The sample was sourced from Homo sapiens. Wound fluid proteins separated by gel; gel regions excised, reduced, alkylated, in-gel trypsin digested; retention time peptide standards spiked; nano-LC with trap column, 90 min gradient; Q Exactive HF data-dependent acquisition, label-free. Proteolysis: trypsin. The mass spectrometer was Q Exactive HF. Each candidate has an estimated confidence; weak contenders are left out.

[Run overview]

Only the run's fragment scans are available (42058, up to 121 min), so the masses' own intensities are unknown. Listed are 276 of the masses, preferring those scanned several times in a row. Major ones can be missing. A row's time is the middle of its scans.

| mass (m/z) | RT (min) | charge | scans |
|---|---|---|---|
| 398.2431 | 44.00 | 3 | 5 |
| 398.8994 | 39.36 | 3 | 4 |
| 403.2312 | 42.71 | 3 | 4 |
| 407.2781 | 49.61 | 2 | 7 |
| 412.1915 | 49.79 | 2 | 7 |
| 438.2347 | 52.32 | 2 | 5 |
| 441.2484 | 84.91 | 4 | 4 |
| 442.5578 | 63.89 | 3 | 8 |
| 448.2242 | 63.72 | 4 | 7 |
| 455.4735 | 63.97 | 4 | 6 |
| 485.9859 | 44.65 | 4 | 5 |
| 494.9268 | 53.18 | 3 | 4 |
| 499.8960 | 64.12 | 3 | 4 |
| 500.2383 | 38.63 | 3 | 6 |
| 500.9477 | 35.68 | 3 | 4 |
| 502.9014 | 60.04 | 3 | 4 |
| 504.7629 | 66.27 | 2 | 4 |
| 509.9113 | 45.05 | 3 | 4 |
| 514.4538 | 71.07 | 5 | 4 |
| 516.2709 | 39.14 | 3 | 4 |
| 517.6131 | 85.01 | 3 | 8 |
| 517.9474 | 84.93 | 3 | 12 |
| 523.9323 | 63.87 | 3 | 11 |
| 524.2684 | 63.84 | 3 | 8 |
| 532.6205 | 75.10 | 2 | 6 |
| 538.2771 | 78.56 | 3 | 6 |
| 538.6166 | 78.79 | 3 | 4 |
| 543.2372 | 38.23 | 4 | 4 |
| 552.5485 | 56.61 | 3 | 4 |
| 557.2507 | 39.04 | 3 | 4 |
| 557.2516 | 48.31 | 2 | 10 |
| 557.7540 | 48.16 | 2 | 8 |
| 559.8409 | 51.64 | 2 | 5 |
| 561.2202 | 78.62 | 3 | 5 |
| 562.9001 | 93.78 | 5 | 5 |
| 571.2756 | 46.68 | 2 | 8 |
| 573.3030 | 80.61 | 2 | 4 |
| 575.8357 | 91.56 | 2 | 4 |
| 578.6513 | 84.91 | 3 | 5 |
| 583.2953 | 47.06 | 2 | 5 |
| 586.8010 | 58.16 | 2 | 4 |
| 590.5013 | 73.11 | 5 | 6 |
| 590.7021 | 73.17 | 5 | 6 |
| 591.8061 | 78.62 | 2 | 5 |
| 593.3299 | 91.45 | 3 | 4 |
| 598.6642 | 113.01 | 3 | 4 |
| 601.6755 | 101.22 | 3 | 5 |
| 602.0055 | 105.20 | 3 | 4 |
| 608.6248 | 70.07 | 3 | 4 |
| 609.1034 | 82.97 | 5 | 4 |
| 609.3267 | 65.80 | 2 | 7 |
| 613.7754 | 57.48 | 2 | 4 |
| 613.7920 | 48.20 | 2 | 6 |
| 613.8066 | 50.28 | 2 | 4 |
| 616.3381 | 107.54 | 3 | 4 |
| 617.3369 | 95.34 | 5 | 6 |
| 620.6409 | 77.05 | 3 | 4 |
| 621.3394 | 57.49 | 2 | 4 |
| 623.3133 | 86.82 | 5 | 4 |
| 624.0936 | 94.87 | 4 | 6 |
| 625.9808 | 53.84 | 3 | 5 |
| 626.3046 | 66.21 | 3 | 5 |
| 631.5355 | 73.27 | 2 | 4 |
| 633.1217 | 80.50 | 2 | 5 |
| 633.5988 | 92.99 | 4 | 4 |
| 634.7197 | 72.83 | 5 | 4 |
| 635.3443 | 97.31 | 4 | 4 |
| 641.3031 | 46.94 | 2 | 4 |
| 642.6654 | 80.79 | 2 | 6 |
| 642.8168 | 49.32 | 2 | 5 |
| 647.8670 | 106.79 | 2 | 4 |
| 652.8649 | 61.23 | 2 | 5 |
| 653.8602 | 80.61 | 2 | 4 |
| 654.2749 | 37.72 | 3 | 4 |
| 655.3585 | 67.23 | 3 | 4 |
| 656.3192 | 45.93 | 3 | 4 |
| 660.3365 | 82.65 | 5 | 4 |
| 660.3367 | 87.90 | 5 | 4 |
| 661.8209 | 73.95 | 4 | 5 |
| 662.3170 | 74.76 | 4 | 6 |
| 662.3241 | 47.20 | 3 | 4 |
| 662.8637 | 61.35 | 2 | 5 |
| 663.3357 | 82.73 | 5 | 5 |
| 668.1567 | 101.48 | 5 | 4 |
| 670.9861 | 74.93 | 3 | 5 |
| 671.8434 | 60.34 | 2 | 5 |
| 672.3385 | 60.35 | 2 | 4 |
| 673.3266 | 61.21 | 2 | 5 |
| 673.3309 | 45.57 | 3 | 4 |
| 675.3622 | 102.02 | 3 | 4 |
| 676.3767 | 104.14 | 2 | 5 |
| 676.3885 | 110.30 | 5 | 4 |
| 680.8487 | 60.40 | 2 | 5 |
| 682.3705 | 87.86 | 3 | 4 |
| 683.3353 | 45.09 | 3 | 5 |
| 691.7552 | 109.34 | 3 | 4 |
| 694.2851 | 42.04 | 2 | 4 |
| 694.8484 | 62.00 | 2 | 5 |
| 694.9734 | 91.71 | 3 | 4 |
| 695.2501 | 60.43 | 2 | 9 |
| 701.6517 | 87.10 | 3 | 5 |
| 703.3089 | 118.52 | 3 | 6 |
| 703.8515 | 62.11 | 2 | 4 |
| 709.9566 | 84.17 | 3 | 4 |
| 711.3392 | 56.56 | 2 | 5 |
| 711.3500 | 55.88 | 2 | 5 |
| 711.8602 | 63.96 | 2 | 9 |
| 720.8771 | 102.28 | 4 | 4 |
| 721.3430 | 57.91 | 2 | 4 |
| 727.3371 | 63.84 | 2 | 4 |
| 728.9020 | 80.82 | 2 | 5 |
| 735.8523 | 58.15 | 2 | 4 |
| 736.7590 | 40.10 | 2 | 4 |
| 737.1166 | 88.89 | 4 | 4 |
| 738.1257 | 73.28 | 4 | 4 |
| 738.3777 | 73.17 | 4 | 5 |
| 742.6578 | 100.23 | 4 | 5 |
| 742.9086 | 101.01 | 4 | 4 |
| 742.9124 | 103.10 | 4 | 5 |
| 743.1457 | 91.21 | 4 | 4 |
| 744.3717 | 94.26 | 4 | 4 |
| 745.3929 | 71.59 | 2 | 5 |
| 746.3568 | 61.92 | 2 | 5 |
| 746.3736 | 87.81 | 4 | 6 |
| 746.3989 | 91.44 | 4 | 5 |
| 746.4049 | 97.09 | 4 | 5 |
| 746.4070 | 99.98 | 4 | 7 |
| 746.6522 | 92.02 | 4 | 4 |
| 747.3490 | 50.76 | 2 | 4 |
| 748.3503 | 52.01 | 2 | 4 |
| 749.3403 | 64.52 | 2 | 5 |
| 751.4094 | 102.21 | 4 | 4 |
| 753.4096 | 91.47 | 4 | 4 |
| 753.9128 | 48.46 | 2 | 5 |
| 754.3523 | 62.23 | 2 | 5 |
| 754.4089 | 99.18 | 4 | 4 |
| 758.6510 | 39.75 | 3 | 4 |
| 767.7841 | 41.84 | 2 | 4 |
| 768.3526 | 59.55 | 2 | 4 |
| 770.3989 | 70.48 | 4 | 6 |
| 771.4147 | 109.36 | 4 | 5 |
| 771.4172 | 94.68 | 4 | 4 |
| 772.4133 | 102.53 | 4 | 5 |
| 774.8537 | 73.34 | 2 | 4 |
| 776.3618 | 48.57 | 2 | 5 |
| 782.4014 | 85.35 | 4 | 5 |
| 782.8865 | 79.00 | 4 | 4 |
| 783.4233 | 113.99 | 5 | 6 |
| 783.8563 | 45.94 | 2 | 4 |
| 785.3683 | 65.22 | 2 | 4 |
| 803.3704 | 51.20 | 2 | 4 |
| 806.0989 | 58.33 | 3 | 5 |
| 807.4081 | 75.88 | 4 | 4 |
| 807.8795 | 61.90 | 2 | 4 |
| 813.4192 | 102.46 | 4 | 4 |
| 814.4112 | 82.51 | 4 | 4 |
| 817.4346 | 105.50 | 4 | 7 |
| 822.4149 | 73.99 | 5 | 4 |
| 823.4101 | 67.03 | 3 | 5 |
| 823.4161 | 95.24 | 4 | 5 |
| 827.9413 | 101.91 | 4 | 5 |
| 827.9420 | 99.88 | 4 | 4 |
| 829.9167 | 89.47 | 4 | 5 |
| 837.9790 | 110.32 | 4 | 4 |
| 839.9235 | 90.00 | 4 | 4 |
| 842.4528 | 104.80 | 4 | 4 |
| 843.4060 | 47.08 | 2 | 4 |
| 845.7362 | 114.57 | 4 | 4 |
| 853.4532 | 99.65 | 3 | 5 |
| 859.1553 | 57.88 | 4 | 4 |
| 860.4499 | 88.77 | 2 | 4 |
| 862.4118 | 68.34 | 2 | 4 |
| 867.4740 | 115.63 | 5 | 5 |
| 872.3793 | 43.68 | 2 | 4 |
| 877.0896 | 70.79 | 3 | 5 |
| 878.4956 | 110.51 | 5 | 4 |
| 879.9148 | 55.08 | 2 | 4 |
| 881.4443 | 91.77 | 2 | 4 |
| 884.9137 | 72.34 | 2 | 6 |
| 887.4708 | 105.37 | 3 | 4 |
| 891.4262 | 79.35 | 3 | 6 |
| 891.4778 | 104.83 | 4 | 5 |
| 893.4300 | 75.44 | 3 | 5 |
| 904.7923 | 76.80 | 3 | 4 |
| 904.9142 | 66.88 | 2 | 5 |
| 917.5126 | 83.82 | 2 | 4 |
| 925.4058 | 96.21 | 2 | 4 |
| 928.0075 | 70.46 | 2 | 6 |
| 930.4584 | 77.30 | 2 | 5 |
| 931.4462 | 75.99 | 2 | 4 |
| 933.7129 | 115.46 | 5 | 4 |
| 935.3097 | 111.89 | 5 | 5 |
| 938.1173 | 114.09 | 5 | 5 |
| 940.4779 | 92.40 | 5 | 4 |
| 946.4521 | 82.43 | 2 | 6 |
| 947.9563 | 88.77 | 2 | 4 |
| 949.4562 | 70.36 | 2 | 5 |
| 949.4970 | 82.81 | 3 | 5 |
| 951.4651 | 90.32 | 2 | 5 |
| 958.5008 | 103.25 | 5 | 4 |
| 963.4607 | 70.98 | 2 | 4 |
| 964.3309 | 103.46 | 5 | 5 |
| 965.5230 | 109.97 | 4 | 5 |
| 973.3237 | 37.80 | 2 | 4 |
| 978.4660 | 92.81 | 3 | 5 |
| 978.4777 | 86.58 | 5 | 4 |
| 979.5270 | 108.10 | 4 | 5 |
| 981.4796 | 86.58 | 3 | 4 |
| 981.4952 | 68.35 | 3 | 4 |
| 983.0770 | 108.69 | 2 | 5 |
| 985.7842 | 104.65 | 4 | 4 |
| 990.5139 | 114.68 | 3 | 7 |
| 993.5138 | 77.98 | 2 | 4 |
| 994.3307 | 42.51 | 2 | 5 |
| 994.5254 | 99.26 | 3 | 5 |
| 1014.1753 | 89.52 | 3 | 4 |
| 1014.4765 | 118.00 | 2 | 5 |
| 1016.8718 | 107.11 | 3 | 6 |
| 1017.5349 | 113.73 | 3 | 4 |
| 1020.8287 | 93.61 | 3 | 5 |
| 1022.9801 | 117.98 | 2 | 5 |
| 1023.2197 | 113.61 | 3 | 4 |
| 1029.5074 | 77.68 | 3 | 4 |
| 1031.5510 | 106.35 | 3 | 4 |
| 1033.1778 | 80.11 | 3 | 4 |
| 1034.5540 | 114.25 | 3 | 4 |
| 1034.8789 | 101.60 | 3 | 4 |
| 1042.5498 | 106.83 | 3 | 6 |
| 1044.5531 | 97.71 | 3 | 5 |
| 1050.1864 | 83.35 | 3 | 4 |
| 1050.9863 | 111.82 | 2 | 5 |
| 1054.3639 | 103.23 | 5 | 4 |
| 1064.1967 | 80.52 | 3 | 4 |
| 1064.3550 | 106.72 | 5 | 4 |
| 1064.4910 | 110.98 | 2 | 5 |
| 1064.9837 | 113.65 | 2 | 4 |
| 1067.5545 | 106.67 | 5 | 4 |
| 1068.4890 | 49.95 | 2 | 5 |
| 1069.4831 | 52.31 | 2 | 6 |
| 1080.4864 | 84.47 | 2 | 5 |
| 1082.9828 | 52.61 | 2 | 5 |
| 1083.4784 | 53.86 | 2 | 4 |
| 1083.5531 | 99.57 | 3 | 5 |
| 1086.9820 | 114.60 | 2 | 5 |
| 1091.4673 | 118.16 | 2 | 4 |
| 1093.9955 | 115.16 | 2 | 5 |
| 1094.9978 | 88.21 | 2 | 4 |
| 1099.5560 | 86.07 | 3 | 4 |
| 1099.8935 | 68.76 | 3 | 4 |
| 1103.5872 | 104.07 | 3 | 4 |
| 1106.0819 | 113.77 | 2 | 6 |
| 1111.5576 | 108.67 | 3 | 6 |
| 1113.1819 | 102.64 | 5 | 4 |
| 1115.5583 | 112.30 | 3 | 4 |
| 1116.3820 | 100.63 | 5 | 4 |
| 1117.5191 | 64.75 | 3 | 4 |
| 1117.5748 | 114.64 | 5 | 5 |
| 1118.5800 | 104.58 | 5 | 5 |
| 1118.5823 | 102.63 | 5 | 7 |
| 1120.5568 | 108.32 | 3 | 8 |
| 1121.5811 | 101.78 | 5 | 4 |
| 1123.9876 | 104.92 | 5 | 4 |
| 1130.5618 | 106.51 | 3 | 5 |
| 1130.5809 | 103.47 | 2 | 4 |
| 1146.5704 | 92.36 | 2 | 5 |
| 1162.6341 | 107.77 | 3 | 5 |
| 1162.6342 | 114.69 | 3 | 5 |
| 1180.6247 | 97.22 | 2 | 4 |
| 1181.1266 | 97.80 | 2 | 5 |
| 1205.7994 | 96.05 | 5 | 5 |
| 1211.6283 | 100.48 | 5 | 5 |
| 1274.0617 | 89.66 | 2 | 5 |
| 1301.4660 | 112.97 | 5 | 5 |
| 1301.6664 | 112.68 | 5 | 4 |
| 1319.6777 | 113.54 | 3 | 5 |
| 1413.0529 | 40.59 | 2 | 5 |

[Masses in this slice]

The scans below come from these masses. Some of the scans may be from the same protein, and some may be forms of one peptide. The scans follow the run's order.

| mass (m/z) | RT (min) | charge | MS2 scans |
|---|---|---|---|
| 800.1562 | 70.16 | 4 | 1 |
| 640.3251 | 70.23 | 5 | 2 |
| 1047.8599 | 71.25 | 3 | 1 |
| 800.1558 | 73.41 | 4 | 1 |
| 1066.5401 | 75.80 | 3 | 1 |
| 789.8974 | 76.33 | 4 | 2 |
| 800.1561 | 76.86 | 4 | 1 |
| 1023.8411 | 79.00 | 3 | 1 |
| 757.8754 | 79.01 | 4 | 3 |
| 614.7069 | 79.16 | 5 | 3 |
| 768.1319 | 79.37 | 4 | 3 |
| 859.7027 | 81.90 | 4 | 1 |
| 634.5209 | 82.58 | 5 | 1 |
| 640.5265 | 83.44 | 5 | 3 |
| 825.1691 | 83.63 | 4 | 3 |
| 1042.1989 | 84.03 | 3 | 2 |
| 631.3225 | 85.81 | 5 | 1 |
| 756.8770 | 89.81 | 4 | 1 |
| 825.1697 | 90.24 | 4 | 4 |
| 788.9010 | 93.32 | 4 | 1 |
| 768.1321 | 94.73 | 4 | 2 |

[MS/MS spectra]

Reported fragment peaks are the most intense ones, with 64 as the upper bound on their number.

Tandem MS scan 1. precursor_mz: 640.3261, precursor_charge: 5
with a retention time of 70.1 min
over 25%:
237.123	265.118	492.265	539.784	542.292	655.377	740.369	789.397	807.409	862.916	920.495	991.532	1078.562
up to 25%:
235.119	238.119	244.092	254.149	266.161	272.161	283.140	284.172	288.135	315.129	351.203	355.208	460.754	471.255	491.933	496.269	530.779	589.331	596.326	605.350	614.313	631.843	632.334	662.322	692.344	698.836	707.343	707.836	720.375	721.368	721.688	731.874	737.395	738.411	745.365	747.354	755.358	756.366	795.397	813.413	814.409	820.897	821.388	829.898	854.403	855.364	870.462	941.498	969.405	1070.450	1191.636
Candidates, best first:
1) (cam)-KVADALTNAVAHVDDM(ox)PNALSALSDLHAHK, probability 55%
2) K(cam)VADALTNAVAHVDDM(ox)PNALSALSDLHAHK, probability 10%
3) KVAD(cam)ALTNAVAHVDDM(ox)PNALSALSDLHAHK, probability 5%
Protein: Hemoglobin subunit alpha (HBA1, P69905) (or a close relative), if the peptide is right
Fragment matches, taking the likeliest candidate:
254.149: internal ALS-H2O
266.161: y2-H2O
272.161: internal ALS
283.140: internal PNA
284.172: y2
355.208: y3
460.754: y8^2+
471.255: b4
491.933: y14^3+
492.265: y4
496.269: y9^2+
530.779: y10-H2O^2+
539.784: y10^2+
542.292: b5
596.326: y11^2+
605.350: y5
631.843: y12^2+
655.377: b6
707.343: b20^3+
720.375: y6
731.874: b14^2+
737.395: y14^2+
738.411: b7-H2O
789.397: b15^2+
807.409: y7
854.403: b16-NH3^2+
862.916: b16^2+
870.462: b8
920.495: y8
941.498: b9
991.532: y9
1078.562: y10
1191.636: y11

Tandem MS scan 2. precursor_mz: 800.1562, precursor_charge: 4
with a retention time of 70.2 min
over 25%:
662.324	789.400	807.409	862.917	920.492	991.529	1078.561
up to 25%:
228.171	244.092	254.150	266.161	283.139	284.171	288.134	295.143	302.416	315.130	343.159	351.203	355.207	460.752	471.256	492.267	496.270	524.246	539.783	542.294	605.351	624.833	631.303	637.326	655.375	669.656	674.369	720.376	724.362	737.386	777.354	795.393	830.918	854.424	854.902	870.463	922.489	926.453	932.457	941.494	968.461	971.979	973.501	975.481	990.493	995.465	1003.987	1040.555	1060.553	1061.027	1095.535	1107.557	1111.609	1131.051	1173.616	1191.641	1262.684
Candidates, best first:
1) KVAD(cam)ALTNAVAHVDDM(ox)PNALSALSDLHAHK, probability 35%
2) K(cam)VADALTNAVAHVDDM(ox)PNALSALSDLHAHK, probability 20%
3) (cam)-KVADALTNAVAHVDDM(ox)PNALSALSDLHAHK, probability 20%
Protein: Hemoglobin subunit alpha (HBA1, P69905) (or a close relative), if the peptide is right
Fragment matches, taking the likeliest candidate:
228.171: b2
244.092: internal AD(cam)
266.161: y2-H2O
283.139: internal PNA
284.171: y2
315.130: internal AD(cam)A
343.159: internal VAD(cam)
355.207: y3
460.752: y8^2+
471.256: b4
492.267: y4
496.270: y9^2+
539.783: y10^2+
542.294: b5
605.351: y5
624.833: b12^2+
655.375: b6
669.656: b19^3+
674.369: b13^2+
720.376: y6
737.386: y14^2+
789.400: b15^2+
807.409: y7
862.917: b16^2+
870.463: b8
920.492: y8
941.494: b9
968.461: b18^2+
975.481: y18^2+
991.529: y9
995.465: b19-NH3^2+
1003.987: b19^2+
1060.553: y10-H2O
1078.561: y10
1095.535: b21-NH3^2+
1111.609: b11
1131.051: b22-NH3^2+
1191.641: y11
1262.684: y12

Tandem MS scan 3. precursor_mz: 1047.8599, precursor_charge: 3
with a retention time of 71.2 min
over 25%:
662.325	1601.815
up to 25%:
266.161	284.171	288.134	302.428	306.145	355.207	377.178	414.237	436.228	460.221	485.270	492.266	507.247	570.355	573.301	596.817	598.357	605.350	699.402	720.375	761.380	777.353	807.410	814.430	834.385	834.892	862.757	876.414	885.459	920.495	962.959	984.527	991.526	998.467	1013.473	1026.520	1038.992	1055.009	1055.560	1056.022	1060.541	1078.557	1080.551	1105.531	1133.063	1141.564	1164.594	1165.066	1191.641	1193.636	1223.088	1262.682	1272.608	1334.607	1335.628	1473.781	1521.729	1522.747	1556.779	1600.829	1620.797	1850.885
Candidates, best first:
1) KVADALTN(deam)AVAHVDDM(ox)PNALSALSDLHAHK, probability 98%
Protein: Hemoglobin subunit alpha (HBA1, P69905) (or a close relative)
Fragment matches:
266.161: y2-H2O
284.171: y2
355.207: y3
414.237: b4
485.270: b5
492.266: y4
570.355: a6
596.817: b12^2+
598.357: b6
605.350: y5
699.402: b7
720.375: y6
761.380: b15^2+
807.410: y7
814.430: b8
834.892: b16^2+
885.459: b9
920.495: y8
984.527: b10
991.526: y9
1026.520: parent-CH4SO^3+
1055.560: b11
1060.541: y10-H2O
1078.557: y10
1191.641: y11
1262.682: y12
1272.608: y24^2+
1473.781: y14
1521.729: b15
1620.797: y15
1850.885: y17

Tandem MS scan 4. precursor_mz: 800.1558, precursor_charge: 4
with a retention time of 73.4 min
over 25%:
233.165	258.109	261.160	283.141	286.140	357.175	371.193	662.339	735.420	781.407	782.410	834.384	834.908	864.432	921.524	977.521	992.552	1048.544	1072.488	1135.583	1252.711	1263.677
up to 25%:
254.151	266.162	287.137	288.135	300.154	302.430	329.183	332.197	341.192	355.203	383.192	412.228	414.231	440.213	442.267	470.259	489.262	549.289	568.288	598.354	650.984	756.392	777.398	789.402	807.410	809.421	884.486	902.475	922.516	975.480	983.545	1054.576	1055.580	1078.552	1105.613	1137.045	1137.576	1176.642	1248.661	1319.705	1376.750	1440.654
Candidates, best first:
1) KVADALTNAVAHVDDM(ox)PNALSALSDLHAH(cam)K, probability 55%
2) KVADALTNAVAH(ox)VDDMPNALSALSDLHAH(cam)K, probability 5%
Protein: Hemoglobin subunit alpha (HBA1, P69905) (or a close relative), if the peptide is right
Fragment matches, taking the likeliest candidate:
258.109: internal ADA
283.141: internal PNA
286.140: internal VAD
300.154: internal DAL
329.183: internal LTN
341.192: y2
357.175: internal VADA
371.193: internal ADAL
412.228: y3
414.231: b4
489.262: y8^2+
549.289: y4
568.288: y10^2+
598.354: b6
777.398: y6
864.432: y7
884.486: b9
975.480: b19^2+
977.521: y8
983.545: b10
1048.544: y9
1054.576: b11
1135.583: y10
1248.661: y11
1319.705: y12

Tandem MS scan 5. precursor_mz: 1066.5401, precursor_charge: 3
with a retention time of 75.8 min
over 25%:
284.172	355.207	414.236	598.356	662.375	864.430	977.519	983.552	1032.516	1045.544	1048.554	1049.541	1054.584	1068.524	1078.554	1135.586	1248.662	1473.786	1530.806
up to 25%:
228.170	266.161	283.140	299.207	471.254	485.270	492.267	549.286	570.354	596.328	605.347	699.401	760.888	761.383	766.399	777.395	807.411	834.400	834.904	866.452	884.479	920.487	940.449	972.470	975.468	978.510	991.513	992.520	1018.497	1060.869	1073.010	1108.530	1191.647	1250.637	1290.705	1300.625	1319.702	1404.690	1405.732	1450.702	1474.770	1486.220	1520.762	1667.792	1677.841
Candidates, best first:
1) KVADALTNAVAHVDDM(ox)PNALSALSDLH(cam)AHK, probability 40%
2) KVADALTNAVAHVDDM(ox)PNALSALSD(cam)LHAHK, probability 30%
Protein: Hemoglobin subunit alpha (HBA1, P69905) (or a close relative), if the peptide is right
Fragment matches, taking the likeliest candidate:
228.170: b2
266.161: y2-H2O
283.140: internal PNA
284.172: y2
299.207: b3
355.207: y3
414.236: b4
485.270: b5
549.286: y4
596.328: b12^2+
598.356: b6
662.375: y5
699.401: b7
760.888: b15^2+
761.383: b15^2+ M+1
777.395: y6
834.400: b16^2+
834.904: b16^2+ M+1
864.430: y7
884.479: b9
975.468: b19^2+
977.519: y8
983.552: b10
1048.554: y9
1054.584: b11
1060.869: parent-NH3^3+
1135.586: y10
1191.647: b12
1248.662: y11
1290.705: b13
1300.625: y24^2+
1319.702: y12
1405.732: b14
1520.762: b15
1530.806: y14
1667.792: b16
1677.841: y15

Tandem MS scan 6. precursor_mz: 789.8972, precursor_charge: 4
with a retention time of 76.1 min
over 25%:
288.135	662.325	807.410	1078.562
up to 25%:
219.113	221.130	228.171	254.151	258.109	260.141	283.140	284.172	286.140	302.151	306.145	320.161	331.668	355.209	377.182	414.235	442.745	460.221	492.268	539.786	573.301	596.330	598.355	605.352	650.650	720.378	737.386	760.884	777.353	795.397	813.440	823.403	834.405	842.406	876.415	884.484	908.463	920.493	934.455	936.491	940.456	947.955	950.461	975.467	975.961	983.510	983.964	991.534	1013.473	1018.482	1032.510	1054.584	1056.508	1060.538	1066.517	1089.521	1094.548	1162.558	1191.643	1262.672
Candidates, best first:
1) KVADALTNAVAH(ox)VDDM(ox)PNALSALSDLHAHK, probability 40%
2) KVADALTNAVAHVDDM(ox)P(ox)NALSALSDLHAHK, probability 30%
Protein: Hemoglobin subunit alpha (HBA1, P69905) (or a close relative), if the peptide is right
Fragment matches, taking the likeliest candidate:
228.171: b2
258.109: internal ADA
283.140: internal PNA
284.172: y2
286.140: internal VAD
355.209: y3
414.235: b4
442.745: b9^2+
492.268: y4
539.786: y10^2+
596.330: y11^2+
598.355: b6
605.352: y5
650.650: y18^3+
720.378: y6
737.386: y14^2+
807.410: y7
813.440: b8
842.406: b16^2+
884.484: b9
920.493: y8
947.955: b18^2+
975.467: y18^2+
975.961: y18^2+ M+1
991.534: y9
1054.584: b11
1078.562: y10
1191.643: y11
1262.672: y12

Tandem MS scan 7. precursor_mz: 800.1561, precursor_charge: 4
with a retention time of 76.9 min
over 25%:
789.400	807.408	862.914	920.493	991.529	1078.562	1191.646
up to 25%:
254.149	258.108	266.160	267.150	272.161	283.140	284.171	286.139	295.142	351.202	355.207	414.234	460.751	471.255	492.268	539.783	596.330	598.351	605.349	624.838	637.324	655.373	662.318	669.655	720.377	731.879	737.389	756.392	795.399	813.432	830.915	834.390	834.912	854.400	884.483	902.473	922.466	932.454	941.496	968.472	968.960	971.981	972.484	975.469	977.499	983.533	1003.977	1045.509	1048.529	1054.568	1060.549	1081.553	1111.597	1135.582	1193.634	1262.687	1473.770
Candidates, best first: no peptide assigned

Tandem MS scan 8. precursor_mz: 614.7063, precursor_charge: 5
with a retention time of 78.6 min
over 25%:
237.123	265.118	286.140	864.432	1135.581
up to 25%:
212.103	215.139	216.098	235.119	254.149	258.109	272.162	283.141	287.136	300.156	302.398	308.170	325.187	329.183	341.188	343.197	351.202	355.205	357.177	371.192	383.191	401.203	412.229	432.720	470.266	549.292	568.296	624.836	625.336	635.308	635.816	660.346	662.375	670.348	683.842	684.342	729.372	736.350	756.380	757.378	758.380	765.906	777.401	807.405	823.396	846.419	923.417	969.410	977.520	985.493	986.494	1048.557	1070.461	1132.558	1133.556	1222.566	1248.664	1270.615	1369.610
Candidates, best first:
1) VADALTNAVAHVDDM(ox)PNALSALSDLHAH(cam)K, probability 55%
2) VADALTNAVAHVDDM(ox)PNALSALSDLH(cam)AHK, probability 10%
Protein: Hemoglobin subunit alpha (HBA1, P69905) (or a close relative), if the peptide is right
Fragment matches, taking the likeliest candidate:
254.149: internal ALS-H2O
258.109: internal ADA
272.162: internal ALS
283.141: internal PNA
286.140: b3
287.136: internal TNA
300.156: internal DAL
308.170: internal VAH
329.183: a4
341.188: y2
343.197: internal ALSA
357.177: b4
371.192: internal ADAL
401.203: internal DALT
412.229: y3
432.720: y7^2+
470.266: b5
549.292: y4
568.296: y10^2+
624.836: y11^2+
625.336: y11^2+ M+1
660.346: y12^2+
662.375: y5
756.380: b8
757.378: y14-NH3^2+
765.906: y14^2+
777.401: y6
846.419: y7-H2O
864.432: y7
977.520: y8
1048.557: y9
1135.581: y10
1248.664: y11

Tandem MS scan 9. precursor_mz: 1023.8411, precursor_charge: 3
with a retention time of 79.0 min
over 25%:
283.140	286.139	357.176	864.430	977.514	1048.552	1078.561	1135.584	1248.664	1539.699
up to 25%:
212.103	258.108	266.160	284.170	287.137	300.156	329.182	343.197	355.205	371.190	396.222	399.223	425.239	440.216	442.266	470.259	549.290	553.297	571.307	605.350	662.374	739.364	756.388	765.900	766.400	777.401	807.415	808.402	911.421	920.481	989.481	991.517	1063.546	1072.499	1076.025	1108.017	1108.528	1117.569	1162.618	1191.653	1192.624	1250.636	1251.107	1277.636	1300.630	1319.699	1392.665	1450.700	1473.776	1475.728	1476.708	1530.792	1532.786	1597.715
Candidates, best first:
1) VADALTNAVAHVDDM(ox)PNALSALSDLH(cam)AHK, probability 75%
Protein: Hemoglobin subunit alpha (HBA1, P69905) (or a close relative), if the peptide is right
Fragment matches:
212.103: internal PN
258.108: internal ADA
266.160: y2-H2O
283.140: internal PNA
284.170: y2
286.139: b3
300.156: internal DAL
329.182: a4
343.197: internal ALSA
355.205: y3
357.176: b4
371.190: internal ADAL
396.222: internal PNAL
442.266: a5
470.259: b5
549.290: y4
553.297: b6-H2O
571.307: b6
662.374: y5
739.364: b8-NH3
756.388: b8
765.900: y14^2+
766.400: y14^2+ M+1
777.401: y6
864.430: y7
911.421: b18^2+
977.514: y8
1048.552: y9
1063.546: b11
1072.499: y19^2+
1076.025: y20-CH4SO^2+
1108.017: y20^2+
1108.528: y20^2+ M+1
1117.569: y10-H2O
1135.584: y10
1162.618: b12
1248.664: y11
1277.636: b13
1300.630: y24^2+
1319.699: y12
1392.665: b14
1476.708: y28-H2O^2+
1530.792: y14
1539.699: b15

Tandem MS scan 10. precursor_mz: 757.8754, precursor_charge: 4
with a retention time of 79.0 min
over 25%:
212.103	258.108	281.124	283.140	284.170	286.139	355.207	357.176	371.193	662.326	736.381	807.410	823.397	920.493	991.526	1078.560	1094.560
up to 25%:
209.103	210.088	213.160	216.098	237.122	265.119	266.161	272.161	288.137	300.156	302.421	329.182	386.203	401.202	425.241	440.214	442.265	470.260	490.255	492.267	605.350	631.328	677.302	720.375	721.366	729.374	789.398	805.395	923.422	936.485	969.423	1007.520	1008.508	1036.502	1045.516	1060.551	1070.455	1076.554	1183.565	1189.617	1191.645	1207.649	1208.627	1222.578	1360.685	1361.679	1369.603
Candidates, best first:
1) VADALTNAVAH(ox)VDDM(ox)PNALSALSDLHAHK, probability 20%
2) VADALTNAVAHVDDM(ox)P(ox)NALSALSDLHAHK, probability 15%
Protein: Hemoglobin subunit alpha (HBA1, P69905) (or a close relative), if the peptide is right
Fragment matches, taking the likeliest candidate:
258.108: internal ADA
266.161: y2-H2O
272.161: internal ALS
283.140: internal PNA
284.170: y2
286.139: b3
300.156: internal DAL
329.182: a4
355.207: y3
357.176: b4
371.193: internal ADAL
386.203: internal TNAV
401.202: internal DALT
442.265: a5
470.260: b5
492.267: y4
605.350: y5
720.375: y6
789.398: y7-H2O
807.410: y7
920.493: y8
991.526: y9
1060.551: y10-H2O
1078.560: y10
1191.645: y11

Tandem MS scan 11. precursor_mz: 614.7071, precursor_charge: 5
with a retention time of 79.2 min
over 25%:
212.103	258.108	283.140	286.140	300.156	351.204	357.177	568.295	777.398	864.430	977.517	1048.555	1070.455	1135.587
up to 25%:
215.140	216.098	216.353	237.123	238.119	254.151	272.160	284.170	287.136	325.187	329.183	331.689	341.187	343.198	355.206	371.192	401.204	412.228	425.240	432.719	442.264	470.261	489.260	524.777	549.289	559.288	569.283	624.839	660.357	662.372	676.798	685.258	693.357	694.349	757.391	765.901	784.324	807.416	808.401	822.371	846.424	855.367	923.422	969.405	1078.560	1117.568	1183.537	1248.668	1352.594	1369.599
Candidates, best first:
1) VADALTNAVAHVDDM(ox)PNALSALSDLH(cam)AHK, probability 45%
2) VADALTNAVAHVDDM(ox)PNALSALSDLHAH(cam)K, probability 25%
Protein: Hemoglobin subunit alpha (HBA1, P69905) (or a close relative), if the peptide is right
Fragment matches, taking the likeliest candidate:
212.103: internal PN
215.140: internal LT
216.098: internal TN
254.151: internal ALS-H2O
258.108: internal ADA
272.160: internal ALS
283.140: internal PNA
284.170: y2
286.140: b3
287.136: internal TNA
300.156: internal DAL
329.183: a4
331.689: y5^2+
343.198: internal ALSA
355.206: y3
357.177: b4
371.192: internal ADAL
401.204: internal DALT
432.719: y7^2+
442.264: a5
470.261: b5
489.260: y8^2+
524.777: y9^2+
549.289: y4
559.288: y10-H2O^2+
568.295: y10^2+
624.839: y11^2+
660.357: y12^2+
662.372: y5
757.391: y14-NH3^2+
765.901: y14^2+
777.398: y6
846.424: y7-H2O
864.430: y7
977.517: y8
1048.555: y9
1117.568: y10-H2O
1135.587: y10
1248.668: y11

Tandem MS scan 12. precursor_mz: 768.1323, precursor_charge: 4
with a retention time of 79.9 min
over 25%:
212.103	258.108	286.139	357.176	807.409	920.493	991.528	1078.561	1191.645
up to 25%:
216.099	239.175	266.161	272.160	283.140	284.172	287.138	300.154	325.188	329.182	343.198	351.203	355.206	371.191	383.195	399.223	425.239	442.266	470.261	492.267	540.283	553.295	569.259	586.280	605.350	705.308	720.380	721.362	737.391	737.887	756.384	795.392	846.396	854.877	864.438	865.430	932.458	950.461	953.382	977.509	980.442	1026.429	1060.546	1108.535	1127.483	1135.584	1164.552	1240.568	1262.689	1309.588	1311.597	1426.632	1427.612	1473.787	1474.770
Candidates, best first:
1) VADALTNAVAH(cam)VDDM(ox)PNALSALSDLHAHK, probability 40%
2) VADALTNAVAHVD(cam)DM(ox)PNALSALSDLHAHK, probability 15%
3) VADALTNAVAHVDD(cam)M(ox)PNALSALSDLHAHK, probability 15%
Protein: Hemoglobin subunit alpha (HBA1, P69905) (or a close relative), if the peptide is right
Fragment matches, taking the likeliest candidate:
212.103: internal PN
216.099: internal TN
258.108: internal ADA
266.161: y2-H2O
272.160: internal ALS
283.140: internal PNA
284.172: y2
286.139: b3
300.154: internal DAL
329.182: a4
343.198: internal ALSA
355.206: y3
357.176: b4
371.191: internal ADAL
442.266: a5
470.261: b5
492.267: y4
553.295: b6-H2O
605.350: y5
720.380: y6
737.391: y14^2+
737.887: y14^2+ M+1
756.384: b8
807.409: y7
920.493: y8
991.528: y9
1060.546: y10-H2O
1078.561: y10
1191.645: y11
1262.689: y12
1473.787: y14

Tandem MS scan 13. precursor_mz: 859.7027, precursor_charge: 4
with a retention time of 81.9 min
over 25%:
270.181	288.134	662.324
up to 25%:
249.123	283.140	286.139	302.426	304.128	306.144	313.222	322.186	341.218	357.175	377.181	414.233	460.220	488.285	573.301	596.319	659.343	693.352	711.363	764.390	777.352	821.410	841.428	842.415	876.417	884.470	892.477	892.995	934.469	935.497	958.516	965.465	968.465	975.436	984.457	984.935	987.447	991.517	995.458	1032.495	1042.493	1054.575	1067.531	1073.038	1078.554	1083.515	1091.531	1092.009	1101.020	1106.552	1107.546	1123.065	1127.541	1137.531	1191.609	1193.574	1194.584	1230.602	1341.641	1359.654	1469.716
Candidates, best first:
1) KVADALTNAVAHVDDMPNALSALSDLHAHK(ac)LR, probability 30%
Protein: Hemoglobin subunit alpha (HBA1, P69905) (or a close relative), if the peptide is right
Fragment matches:
414.233: b4
596.319: b12^2+
884.470: b9
892.995: y16^2+
958.516: y17^2+
1054.575: b11
1067.531: b21^2+
1123.065: y20^2+
1191.609: y21^2+
1194.584: b24-NH3^2+

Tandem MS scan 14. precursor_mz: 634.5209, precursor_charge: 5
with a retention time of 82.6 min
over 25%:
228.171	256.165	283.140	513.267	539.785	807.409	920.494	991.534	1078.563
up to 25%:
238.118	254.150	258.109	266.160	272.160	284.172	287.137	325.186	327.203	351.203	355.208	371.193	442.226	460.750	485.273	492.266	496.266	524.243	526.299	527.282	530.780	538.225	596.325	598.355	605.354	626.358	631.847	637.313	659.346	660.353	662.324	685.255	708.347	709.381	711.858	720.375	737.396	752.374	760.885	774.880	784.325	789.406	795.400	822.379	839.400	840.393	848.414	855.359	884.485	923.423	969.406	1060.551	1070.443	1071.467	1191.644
Against scan 3, the neutral mass is about 27.01 Da heavier. Recurring here: scan 3's y4, y5, y6, y7, y8, y9, y10 and y11. Moved by the same mass, divided by the ion's charge: that scan's b15^2+ to 774.880, b16^2+ to 848.414.
Candidates, best first:
1) (fo)-KVADALTNAVAHVDDM(ox)PNALSALSDLHAHK, probability 50%
2) K(fo)VADALTNAVAHVDDM(ox)PNALSALSDLHAHK, probability 35%
Protein: Hemoglobin subunit alpha (HBA1, P69905) (or a close relative)
Fragment matches, taking the likeliest candidate:
228.171: a2
254.150: internal ALS-H2O
256.165: b2
258.109: internal ADA
266.160: y2-H2O
272.160: internal ALS
283.140: internal PNA
284.172: y2
287.137: internal TNA
327.203: b3
355.208: y3
371.193: internal ADAL
442.226: b4
460.750: y8^2+
485.273: a5
492.266: y4
496.266: y9^2+
513.267: b5
530.780: y10-H2O^2+
539.785: y10^2+
596.325: y11^2+
598.355: a6
605.354: y5
626.358: b6
631.847: y12^2+
709.381: b7-H2O
720.375: y6
737.396: y14^2+
774.880: b15^2+
789.406: y7-H2O
807.409: y7
839.400: b16-H2O^2+
848.414: b16^2+
920.494: y8
991.534: y9
1060.551: y10-H2O
1078.563: y10
1191.644: y11

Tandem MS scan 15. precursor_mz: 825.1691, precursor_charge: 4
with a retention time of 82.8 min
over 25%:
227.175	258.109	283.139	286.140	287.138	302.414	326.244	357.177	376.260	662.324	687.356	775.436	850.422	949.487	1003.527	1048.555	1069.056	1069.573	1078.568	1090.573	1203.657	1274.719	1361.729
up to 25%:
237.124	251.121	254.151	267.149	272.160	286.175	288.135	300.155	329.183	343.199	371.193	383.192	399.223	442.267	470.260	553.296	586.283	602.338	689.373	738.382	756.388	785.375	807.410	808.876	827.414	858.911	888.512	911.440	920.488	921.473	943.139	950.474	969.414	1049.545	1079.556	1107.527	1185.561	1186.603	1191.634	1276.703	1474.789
Candidates, best first:
1) VADALTNAVAHVDDM(ox)PNALSALSDLH(ox)AHKLR, probability 15%
2) VADALTNAVAHVDDM(ox)PNALSALSDLHAH(ox)KLR, probability 15%
Protein: Hemoglobin subunit alpha (HBA1, P69905) (or a close relative), if the peptide is right
Fragment matches, taking the likeliest candidate:
286.140: b3
329.183: a4
357.177: b4
442.267: a5
470.260: b5
553.296: b6-H2O
738.382: b8-H2O
756.388: b8
1186.603: y21^2+
1276.703: y11

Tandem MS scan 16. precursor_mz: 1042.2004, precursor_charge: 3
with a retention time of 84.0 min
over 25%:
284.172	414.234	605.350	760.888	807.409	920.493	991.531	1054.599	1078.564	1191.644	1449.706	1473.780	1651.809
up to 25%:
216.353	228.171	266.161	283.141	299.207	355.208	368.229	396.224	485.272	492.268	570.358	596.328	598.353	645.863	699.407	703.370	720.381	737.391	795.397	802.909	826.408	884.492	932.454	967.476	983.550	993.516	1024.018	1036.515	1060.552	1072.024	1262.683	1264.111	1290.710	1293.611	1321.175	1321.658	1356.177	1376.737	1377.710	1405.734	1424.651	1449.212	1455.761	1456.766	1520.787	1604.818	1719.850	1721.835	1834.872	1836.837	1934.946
Relative to scan 3, the neutral mass is about 16.98 Da lighter. Shared peaks include scan 3's y5, y6, y7, y8, y9, y10, y12 and y14. Shifted by that mass, divided by the ion's charge: scan 3's b16^2+ to 826.408, y24^2+ to 1264.111.
Candidates, best first:
1) KVADALTNAVAHVDDMPNALSALSDLHAHK, probability 99%
Protein: Hemoglobin subunit alpha (HBA1, P69905) (or a close relative)
Fragment matches:
228.171: b2
266.161: y2-H2O
283.141: internal PNA
284.172: y2
299.207: b3
355.208: y3
396.224: b4-H2O
414.234: b4
485.272: b5
492.268: y4
570.358: a6
596.328: b12^2+
598.353: b6
605.350: y5
645.863: b13^2+
699.407: b7
703.370: b14^2+
720.381: y6
737.391: y14^2+
760.888: b15^2+
802.909: y15^2+
807.409: y7
826.408: b16^2+
884.492: b9
920.493: y8
967.476: b19^2+
983.550: b10
991.531: y9
1024.018: b20^2+
1036.515: parent-NH3^3+
1054.599: b11
1060.552: y10-H2O
1078.564: y10
1191.644: b12
1262.683: y12
1264.111: y24^2+
1290.710: b13
1356.177: y26^2+
1376.737: y13
1405.734: b14
1449.212: y28^2+
1449.706: y28^2+ M+1
1455.761: y14-H2O
1456.766: y14-NH3
1473.780: y14
1604.818: y15
1651.809: b16
1719.850: y16
1834.872: y17

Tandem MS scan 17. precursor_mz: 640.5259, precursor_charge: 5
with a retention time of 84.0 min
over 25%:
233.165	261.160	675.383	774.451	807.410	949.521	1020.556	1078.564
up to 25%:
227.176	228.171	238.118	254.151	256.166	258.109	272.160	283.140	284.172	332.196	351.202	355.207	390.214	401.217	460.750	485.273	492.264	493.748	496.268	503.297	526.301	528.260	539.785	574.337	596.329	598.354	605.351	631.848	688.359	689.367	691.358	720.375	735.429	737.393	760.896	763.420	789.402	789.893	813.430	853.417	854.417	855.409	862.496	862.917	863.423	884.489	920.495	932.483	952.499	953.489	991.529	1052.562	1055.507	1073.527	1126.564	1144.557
Candidates, best first: unidentified

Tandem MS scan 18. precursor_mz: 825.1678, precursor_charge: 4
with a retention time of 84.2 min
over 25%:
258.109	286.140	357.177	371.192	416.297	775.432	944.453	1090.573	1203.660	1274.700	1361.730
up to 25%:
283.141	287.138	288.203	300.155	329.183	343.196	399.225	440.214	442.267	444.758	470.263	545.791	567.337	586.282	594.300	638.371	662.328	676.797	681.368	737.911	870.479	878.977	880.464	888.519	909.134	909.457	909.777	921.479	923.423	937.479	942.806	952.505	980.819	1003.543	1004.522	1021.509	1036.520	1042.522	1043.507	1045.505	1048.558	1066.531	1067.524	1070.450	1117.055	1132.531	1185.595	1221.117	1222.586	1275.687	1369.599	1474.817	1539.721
Candidates, best first:
1) VADALTNAVAHVDDM(ox)PNALSALSDLH(ox)AHKLR, probability 10%
2) VADALTNAVAHVDDM(ox)PNALSALSDLHAH(ox)KLR, probability 10%
3) VADALTNAVAHVDDMPNALSALSDLH(ox)AH(ox)KLR, probability 5%
4) VADALTNAVAHVDDM(ox)P(ox)NALSALSDLHAHKLR, probability 5%
Protein: Hemoglobin subunit alpha (HBA1, P69905) (or a close relative), if the peptide is right
Fragment matches, taking the likeliest candidate:
258.109: internal ADA
283.141: internal PNA
286.140: b3
288.203: y2
300.155: internal DAL
329.183: a4
343.196: internal ALSA
357.177: b4
371.192: internal ADAL
416.297: y3
442.267: a5
470.263: b5
1539.721: b15

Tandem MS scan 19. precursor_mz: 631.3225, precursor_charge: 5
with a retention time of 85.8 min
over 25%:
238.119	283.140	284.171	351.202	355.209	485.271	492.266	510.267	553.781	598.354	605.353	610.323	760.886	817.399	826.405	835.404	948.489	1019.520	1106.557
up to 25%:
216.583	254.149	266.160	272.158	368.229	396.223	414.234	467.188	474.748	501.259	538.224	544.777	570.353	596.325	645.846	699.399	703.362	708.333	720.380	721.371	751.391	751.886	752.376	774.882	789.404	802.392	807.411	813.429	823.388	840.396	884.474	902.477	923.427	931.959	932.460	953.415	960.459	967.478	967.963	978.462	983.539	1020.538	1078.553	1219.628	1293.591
Relative to scan 16, this peptide measures about 28.00 Da heavier. Shared peaks include scan 16's b15^2+, b16^2+, b19^2+, y2, y3, y4, y5 and y6. Moved by the same mass, divided by the ion's charge: that scan's y7 to 835.404, y8 to 948.489, y9 to 1019.520, y10 to 1106.557, y14^2+ to 751.391.
Candidates, best first:
1) KVADALTNAVAHVDDMPNALSALS(fo)DLHAHK, probability 90%
Protein: Hemoglobin subunit alpha (HBA1, P69905) (or a close relative)
Fragment matches:
254.149: internal ALS-H2O
266.160: y2-H2O
272.158: internal ALS
283.140: internal PNA
284.171: y2
355.209: y3
396.223: b4-H2O
414.234: b4
467.188: internal HVDD
474.748: y8^2+
485.271: b5
492.266: y4
501.259: y14^3+
510.267: y9^2+
544.777: y10-H2O^2+
553.781: y10^2+
596.325: b12^2+
598.354: b6
605.353: y5
610.323: y11^2+
645.846: y12^2+
699.399: b7
703.362: b14^2+
720.380: y6
751.391: y14^2+
751.886: b15-H2O^2+
752.376: b15-NH3^2+
760.886: b15^2+
817.399: y7-H2O
826.405: b16^2+
835.404: y7
884.474: b9
923.427: b18-NH3^2+
931.959: b18^2+
932.460: b18^2+ M+1
948.489: y8
967.478: b19^2+
983.539: b10
1019.520: y9
1106.557: y10
1219.628: y11

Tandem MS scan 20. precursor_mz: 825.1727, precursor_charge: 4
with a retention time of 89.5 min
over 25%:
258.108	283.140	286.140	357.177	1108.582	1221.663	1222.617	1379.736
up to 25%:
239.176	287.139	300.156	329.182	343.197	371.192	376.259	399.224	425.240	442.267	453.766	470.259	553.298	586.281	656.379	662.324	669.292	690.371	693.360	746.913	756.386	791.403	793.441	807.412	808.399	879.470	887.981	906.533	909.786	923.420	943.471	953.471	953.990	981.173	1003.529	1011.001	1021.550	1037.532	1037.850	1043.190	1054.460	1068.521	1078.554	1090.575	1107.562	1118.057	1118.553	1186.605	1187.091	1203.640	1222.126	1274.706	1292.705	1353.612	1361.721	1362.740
Candidates, best first:
1) VADALTNAVAHVDDMPNALSALSDLH(ox)AH(ox)KLR, probability 40%
Protein: Hemoglobin subunit alpha (HBA1, P69905) (or a close relative), if the peptide is right
Fragment matches:
258.108: internal ADA
283.140: internal PNA
286.140: b3
300.156: internal DAL
329.182: a4
343.197: internal ALSA
357.177: b4
371.192: internal ADAL
442.267: a5
453.766: y7^2+
470.259: b5
553.298: b6-H2O
690.371: y12^2+
746.913: y13^2+
756.386: b8
791.403: y21^3+
793.441: y6
879.470: y16-NH3^2+
887.981: y16^2+
906.533: y7
909.786: y25^3+
943.471: y26^3+
981.173: y27^3+
1003.529: y8-H2O
1011.001: y18^2+
1021.550: y8
1043.190: y29^3+
1068.521: y19^2+
1090.575: y9-H2O
1108.582: y9
1118.057: y20^2+
1118.553: y20^2+ M+1
1221.663: y10
1274.706: y11-H2O
1292.705: y11
1361.721: y12-H2O
1379.736: y12

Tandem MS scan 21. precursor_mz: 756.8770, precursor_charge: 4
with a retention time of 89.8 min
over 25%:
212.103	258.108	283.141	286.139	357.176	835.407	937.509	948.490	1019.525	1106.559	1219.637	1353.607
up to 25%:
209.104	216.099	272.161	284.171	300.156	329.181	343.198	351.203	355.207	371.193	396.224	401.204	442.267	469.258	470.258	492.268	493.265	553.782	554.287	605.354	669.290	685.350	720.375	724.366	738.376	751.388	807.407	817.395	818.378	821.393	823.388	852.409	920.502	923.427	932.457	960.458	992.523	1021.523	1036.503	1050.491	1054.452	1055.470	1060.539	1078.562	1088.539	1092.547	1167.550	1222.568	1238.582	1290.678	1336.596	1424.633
Relative to scan 19, the neutral mass is about 128.10 Da lighter. Recurring here: scan 19's y6, y7, y8, y9, y10, y10^2+, y11 and y14^2+. Moved by the same mass: that scan's b4 to 286.139 (b3 here), b5 to 357.176 (b4 here), b6 to 470.258 (b5 here).
Candidates, best first:
1) VADALTNAVAHVDDMPNALSALS(fo)DLHAHK, probability 90%
Protein: Hemoglobin subunit alpha (HBA1, P69905) (or a close relative)
Fragment matches:
209.104: internal AH
212.103: internal PN
216.099: internal TN
258.108: internal ADA
272.161: internal ALS
283.141: internal PNA
284.171: y2
286.139: b3
300.156: internal DAL
329.181: a4
343.198: internal ALSA
355.207: y3
357.176: b4
371.193: internal ADAL
396.224: internal PNAL
401.204: internal DALT
442.267: a5
470.258: b5
492.268: y4
553.782: y10^2+
554.287: y10^2+ M+1
605.354: y5
685.350: b7
720.375: y6
738.376: b8-H2O
751.388: y14^2+
817.395: y7-H2O
818.378: y7-NH3
835.407: y7
852.409: y24^3+
923.427: y17-NH3^2+
948.490: y8
1019.525: y9
1088.539: y10-H2O
1106.559: y10
1219.637: y11
1290.678: y12

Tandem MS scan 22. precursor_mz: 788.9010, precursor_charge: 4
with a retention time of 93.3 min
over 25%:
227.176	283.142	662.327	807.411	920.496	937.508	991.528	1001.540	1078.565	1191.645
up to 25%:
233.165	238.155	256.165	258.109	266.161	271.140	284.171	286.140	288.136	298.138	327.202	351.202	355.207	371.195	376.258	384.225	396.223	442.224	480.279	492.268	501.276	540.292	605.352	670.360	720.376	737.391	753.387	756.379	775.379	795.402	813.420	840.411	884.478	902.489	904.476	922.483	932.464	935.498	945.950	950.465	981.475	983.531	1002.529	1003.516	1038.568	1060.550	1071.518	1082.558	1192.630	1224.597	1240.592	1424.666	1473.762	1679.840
Candidates, best first:
1) (fo)-KVADALTNAVAHVDDMPNALSALSDLHAHK, probability 45%
2) K(fo)VADALTNAVAHVDDMPNALSALSDLHAHK, probability 40%
Protein: Hemoglobin subunit alpha (HBA1, P69905) (or a close relative)
Fragment matches, taking the likeliest candidate:
238.155: b2-H2O
256.165: b2
258.109: internal ADA
266.161: y2-H2O
283.142: internal PNA
284.171: y2
286.140: internal VAD
327.202: b3
355.207: y3
371.195: internal ADAL
396.223: internal PNAL
442.224: b4
492.268: y4
605.352: y5
720.376: y6
737.391: y14^2+
807.411: y7
840.411: b16^2+
902.489: y8-H2O
920.496: y8
945.950: b18^2+
981.475: b19^2+
991.528: y9
1060.550: y10-H2O
1071.518: y20^2+
1078.565: y10
1191.645: y11
1473.762: y14

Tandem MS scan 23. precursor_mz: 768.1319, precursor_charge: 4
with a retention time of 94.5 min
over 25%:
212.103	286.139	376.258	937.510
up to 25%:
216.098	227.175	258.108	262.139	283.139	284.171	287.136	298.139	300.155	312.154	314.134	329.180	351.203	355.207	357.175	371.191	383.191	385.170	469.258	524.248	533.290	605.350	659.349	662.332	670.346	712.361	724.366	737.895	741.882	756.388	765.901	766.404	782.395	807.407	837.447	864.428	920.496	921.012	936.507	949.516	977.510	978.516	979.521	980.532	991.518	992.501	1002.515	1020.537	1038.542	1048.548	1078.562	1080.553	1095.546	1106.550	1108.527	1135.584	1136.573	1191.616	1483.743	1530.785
Candidates, best first:
1) VADALTNAVAHVDDM(ox)PNALSALSD(cam)LHAHK, probability 30%
Protein: Hemoglobin subunit alpha (HBA1, P69905) (or a close relative), if the peptide is right
Fragment matches:
284.171: y2
286.139: b3
329.180: a4
355.207: y3
357.175: b4
605.350: y5
756.388: b8
765.901: y14^2+
766.404: y14^2+ M+1
837.447: b9-H2O
864.428: y7
977.510: y8
978.516: y8 M+1
1048.548: y9
1135.584: y10
1530.785: y14

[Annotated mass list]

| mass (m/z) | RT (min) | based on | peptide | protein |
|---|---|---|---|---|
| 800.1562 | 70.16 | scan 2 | KVAD(cam)ALTNAVAHVDDM(ox)PNALSALSDLHAHK (only a guess) | HBA1 (or a close relative), if the peptide is right |
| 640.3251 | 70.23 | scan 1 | (cam)-KVADALTNAVAHVDDM(ox)PNALSALSDLHAHK (uncertain) | HBA1 (or a close relative), if the peptide is right |
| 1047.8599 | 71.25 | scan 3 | KVADALTN(deam)AVAHVDDM(ox)PNALSALSDLHAHK | HBA1 (or a close relative) |
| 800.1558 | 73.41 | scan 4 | KVADALTNAVAHVDDM(ox)PNALSALSDLHAH(cam)K (uncertain) | HBA1 (or a close relative), if the peptide is right |
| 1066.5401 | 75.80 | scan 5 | KVADALTNAVAHVDDM(ox)PNALSALSDLH(cam)AHK (only a guess) | HBA1 (or a close relative), if the peptide is right |
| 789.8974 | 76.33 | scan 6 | KVADALTNAVAH(ox)VDDM(ox)PNALSALSDLHAHK (only a guess) | HBA1 (or a close relative), if the peptide is right |
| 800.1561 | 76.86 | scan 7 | unknown | - |
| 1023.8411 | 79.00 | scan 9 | VADALTNAVAHVDDM(ox)PNALSALSDLH(cam)AHK (uncertain) | HBA1 (or a close relative), if the peptide is right |
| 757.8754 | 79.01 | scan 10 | VADALTNAVAH(ox)VDDM(ox)PNALSALSDLHAHK (only a guess) | HBA1 (or a close relative), if the peptide is right |
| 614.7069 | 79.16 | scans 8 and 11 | VADALTNAVAHVDDM(ox)PNALSALSDLHAH(cam)K (uncertain) | HBA1 (or a close relative), if the peptide is right |
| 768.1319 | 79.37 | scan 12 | VADALTNAVAH(cam)VDDM(ox)PNALSALSDLHAHK (only a guess) | HBA1 (or a close relative), if the peptide is right |
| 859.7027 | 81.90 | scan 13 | KVADALTNAVAHVDDMPNALSALSDLHAHK(ac)LR (only a guess) | HBA1 (or a close relative), if the peptide is right |
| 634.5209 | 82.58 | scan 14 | (fo)-KVADALTNAVAHVDDM(ox)PNALSALSDLHAHK (site uncertain) | HBA1 (or a close relative) |
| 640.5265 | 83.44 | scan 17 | unknown | - |
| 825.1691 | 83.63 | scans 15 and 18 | VADALTNAVAHVDDM(ox)PNALSALSDLH(ox)AHKLR (only a guess) | HBA1 (or a close relative), if the peptide is right |
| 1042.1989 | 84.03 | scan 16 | KVADALTNAVAHVDDMPNALSALSDLHAHK | HBA1 (or a close relative) |
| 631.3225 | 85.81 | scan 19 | KVADALTNAVAHVDDMPNALSALS(fo)DLHAHK | HBA1 (or a close relative) |
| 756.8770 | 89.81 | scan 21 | VADALTNAVAHVDDMPNALSALS(fo)DLHAHK | HBA1 (or a close relative) |
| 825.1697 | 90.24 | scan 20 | VADALTNAVAHVDDMPNALSALSDLH(ox)AH(ox)KLR (only a guess) | HBA1 (or a close relative), if the peptide is right |
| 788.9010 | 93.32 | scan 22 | (fo)-KVADALTNAVAHVDDMPNALSALSDLHAHK (site uncertain) | HBA1 (or a close relative) |
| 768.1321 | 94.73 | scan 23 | VADALTNAVAHVDDM(ox)PNALSALSD(cam)LHAHK (only a guess) | HBA1 (or a close relative), if the peptide is right |

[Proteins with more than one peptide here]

- Scans 3, 14, 16, 19, 21 and 22: 2 peptides of Hemoglobin subunit alpha (HBA1, P69905). These scans cover residues 62-91 of its 142 residues. Scans 1, 2, 4, 5, 6, 8, 9, 10, 11, 12, 13, 15, 18, 20 and 23 may belong here too.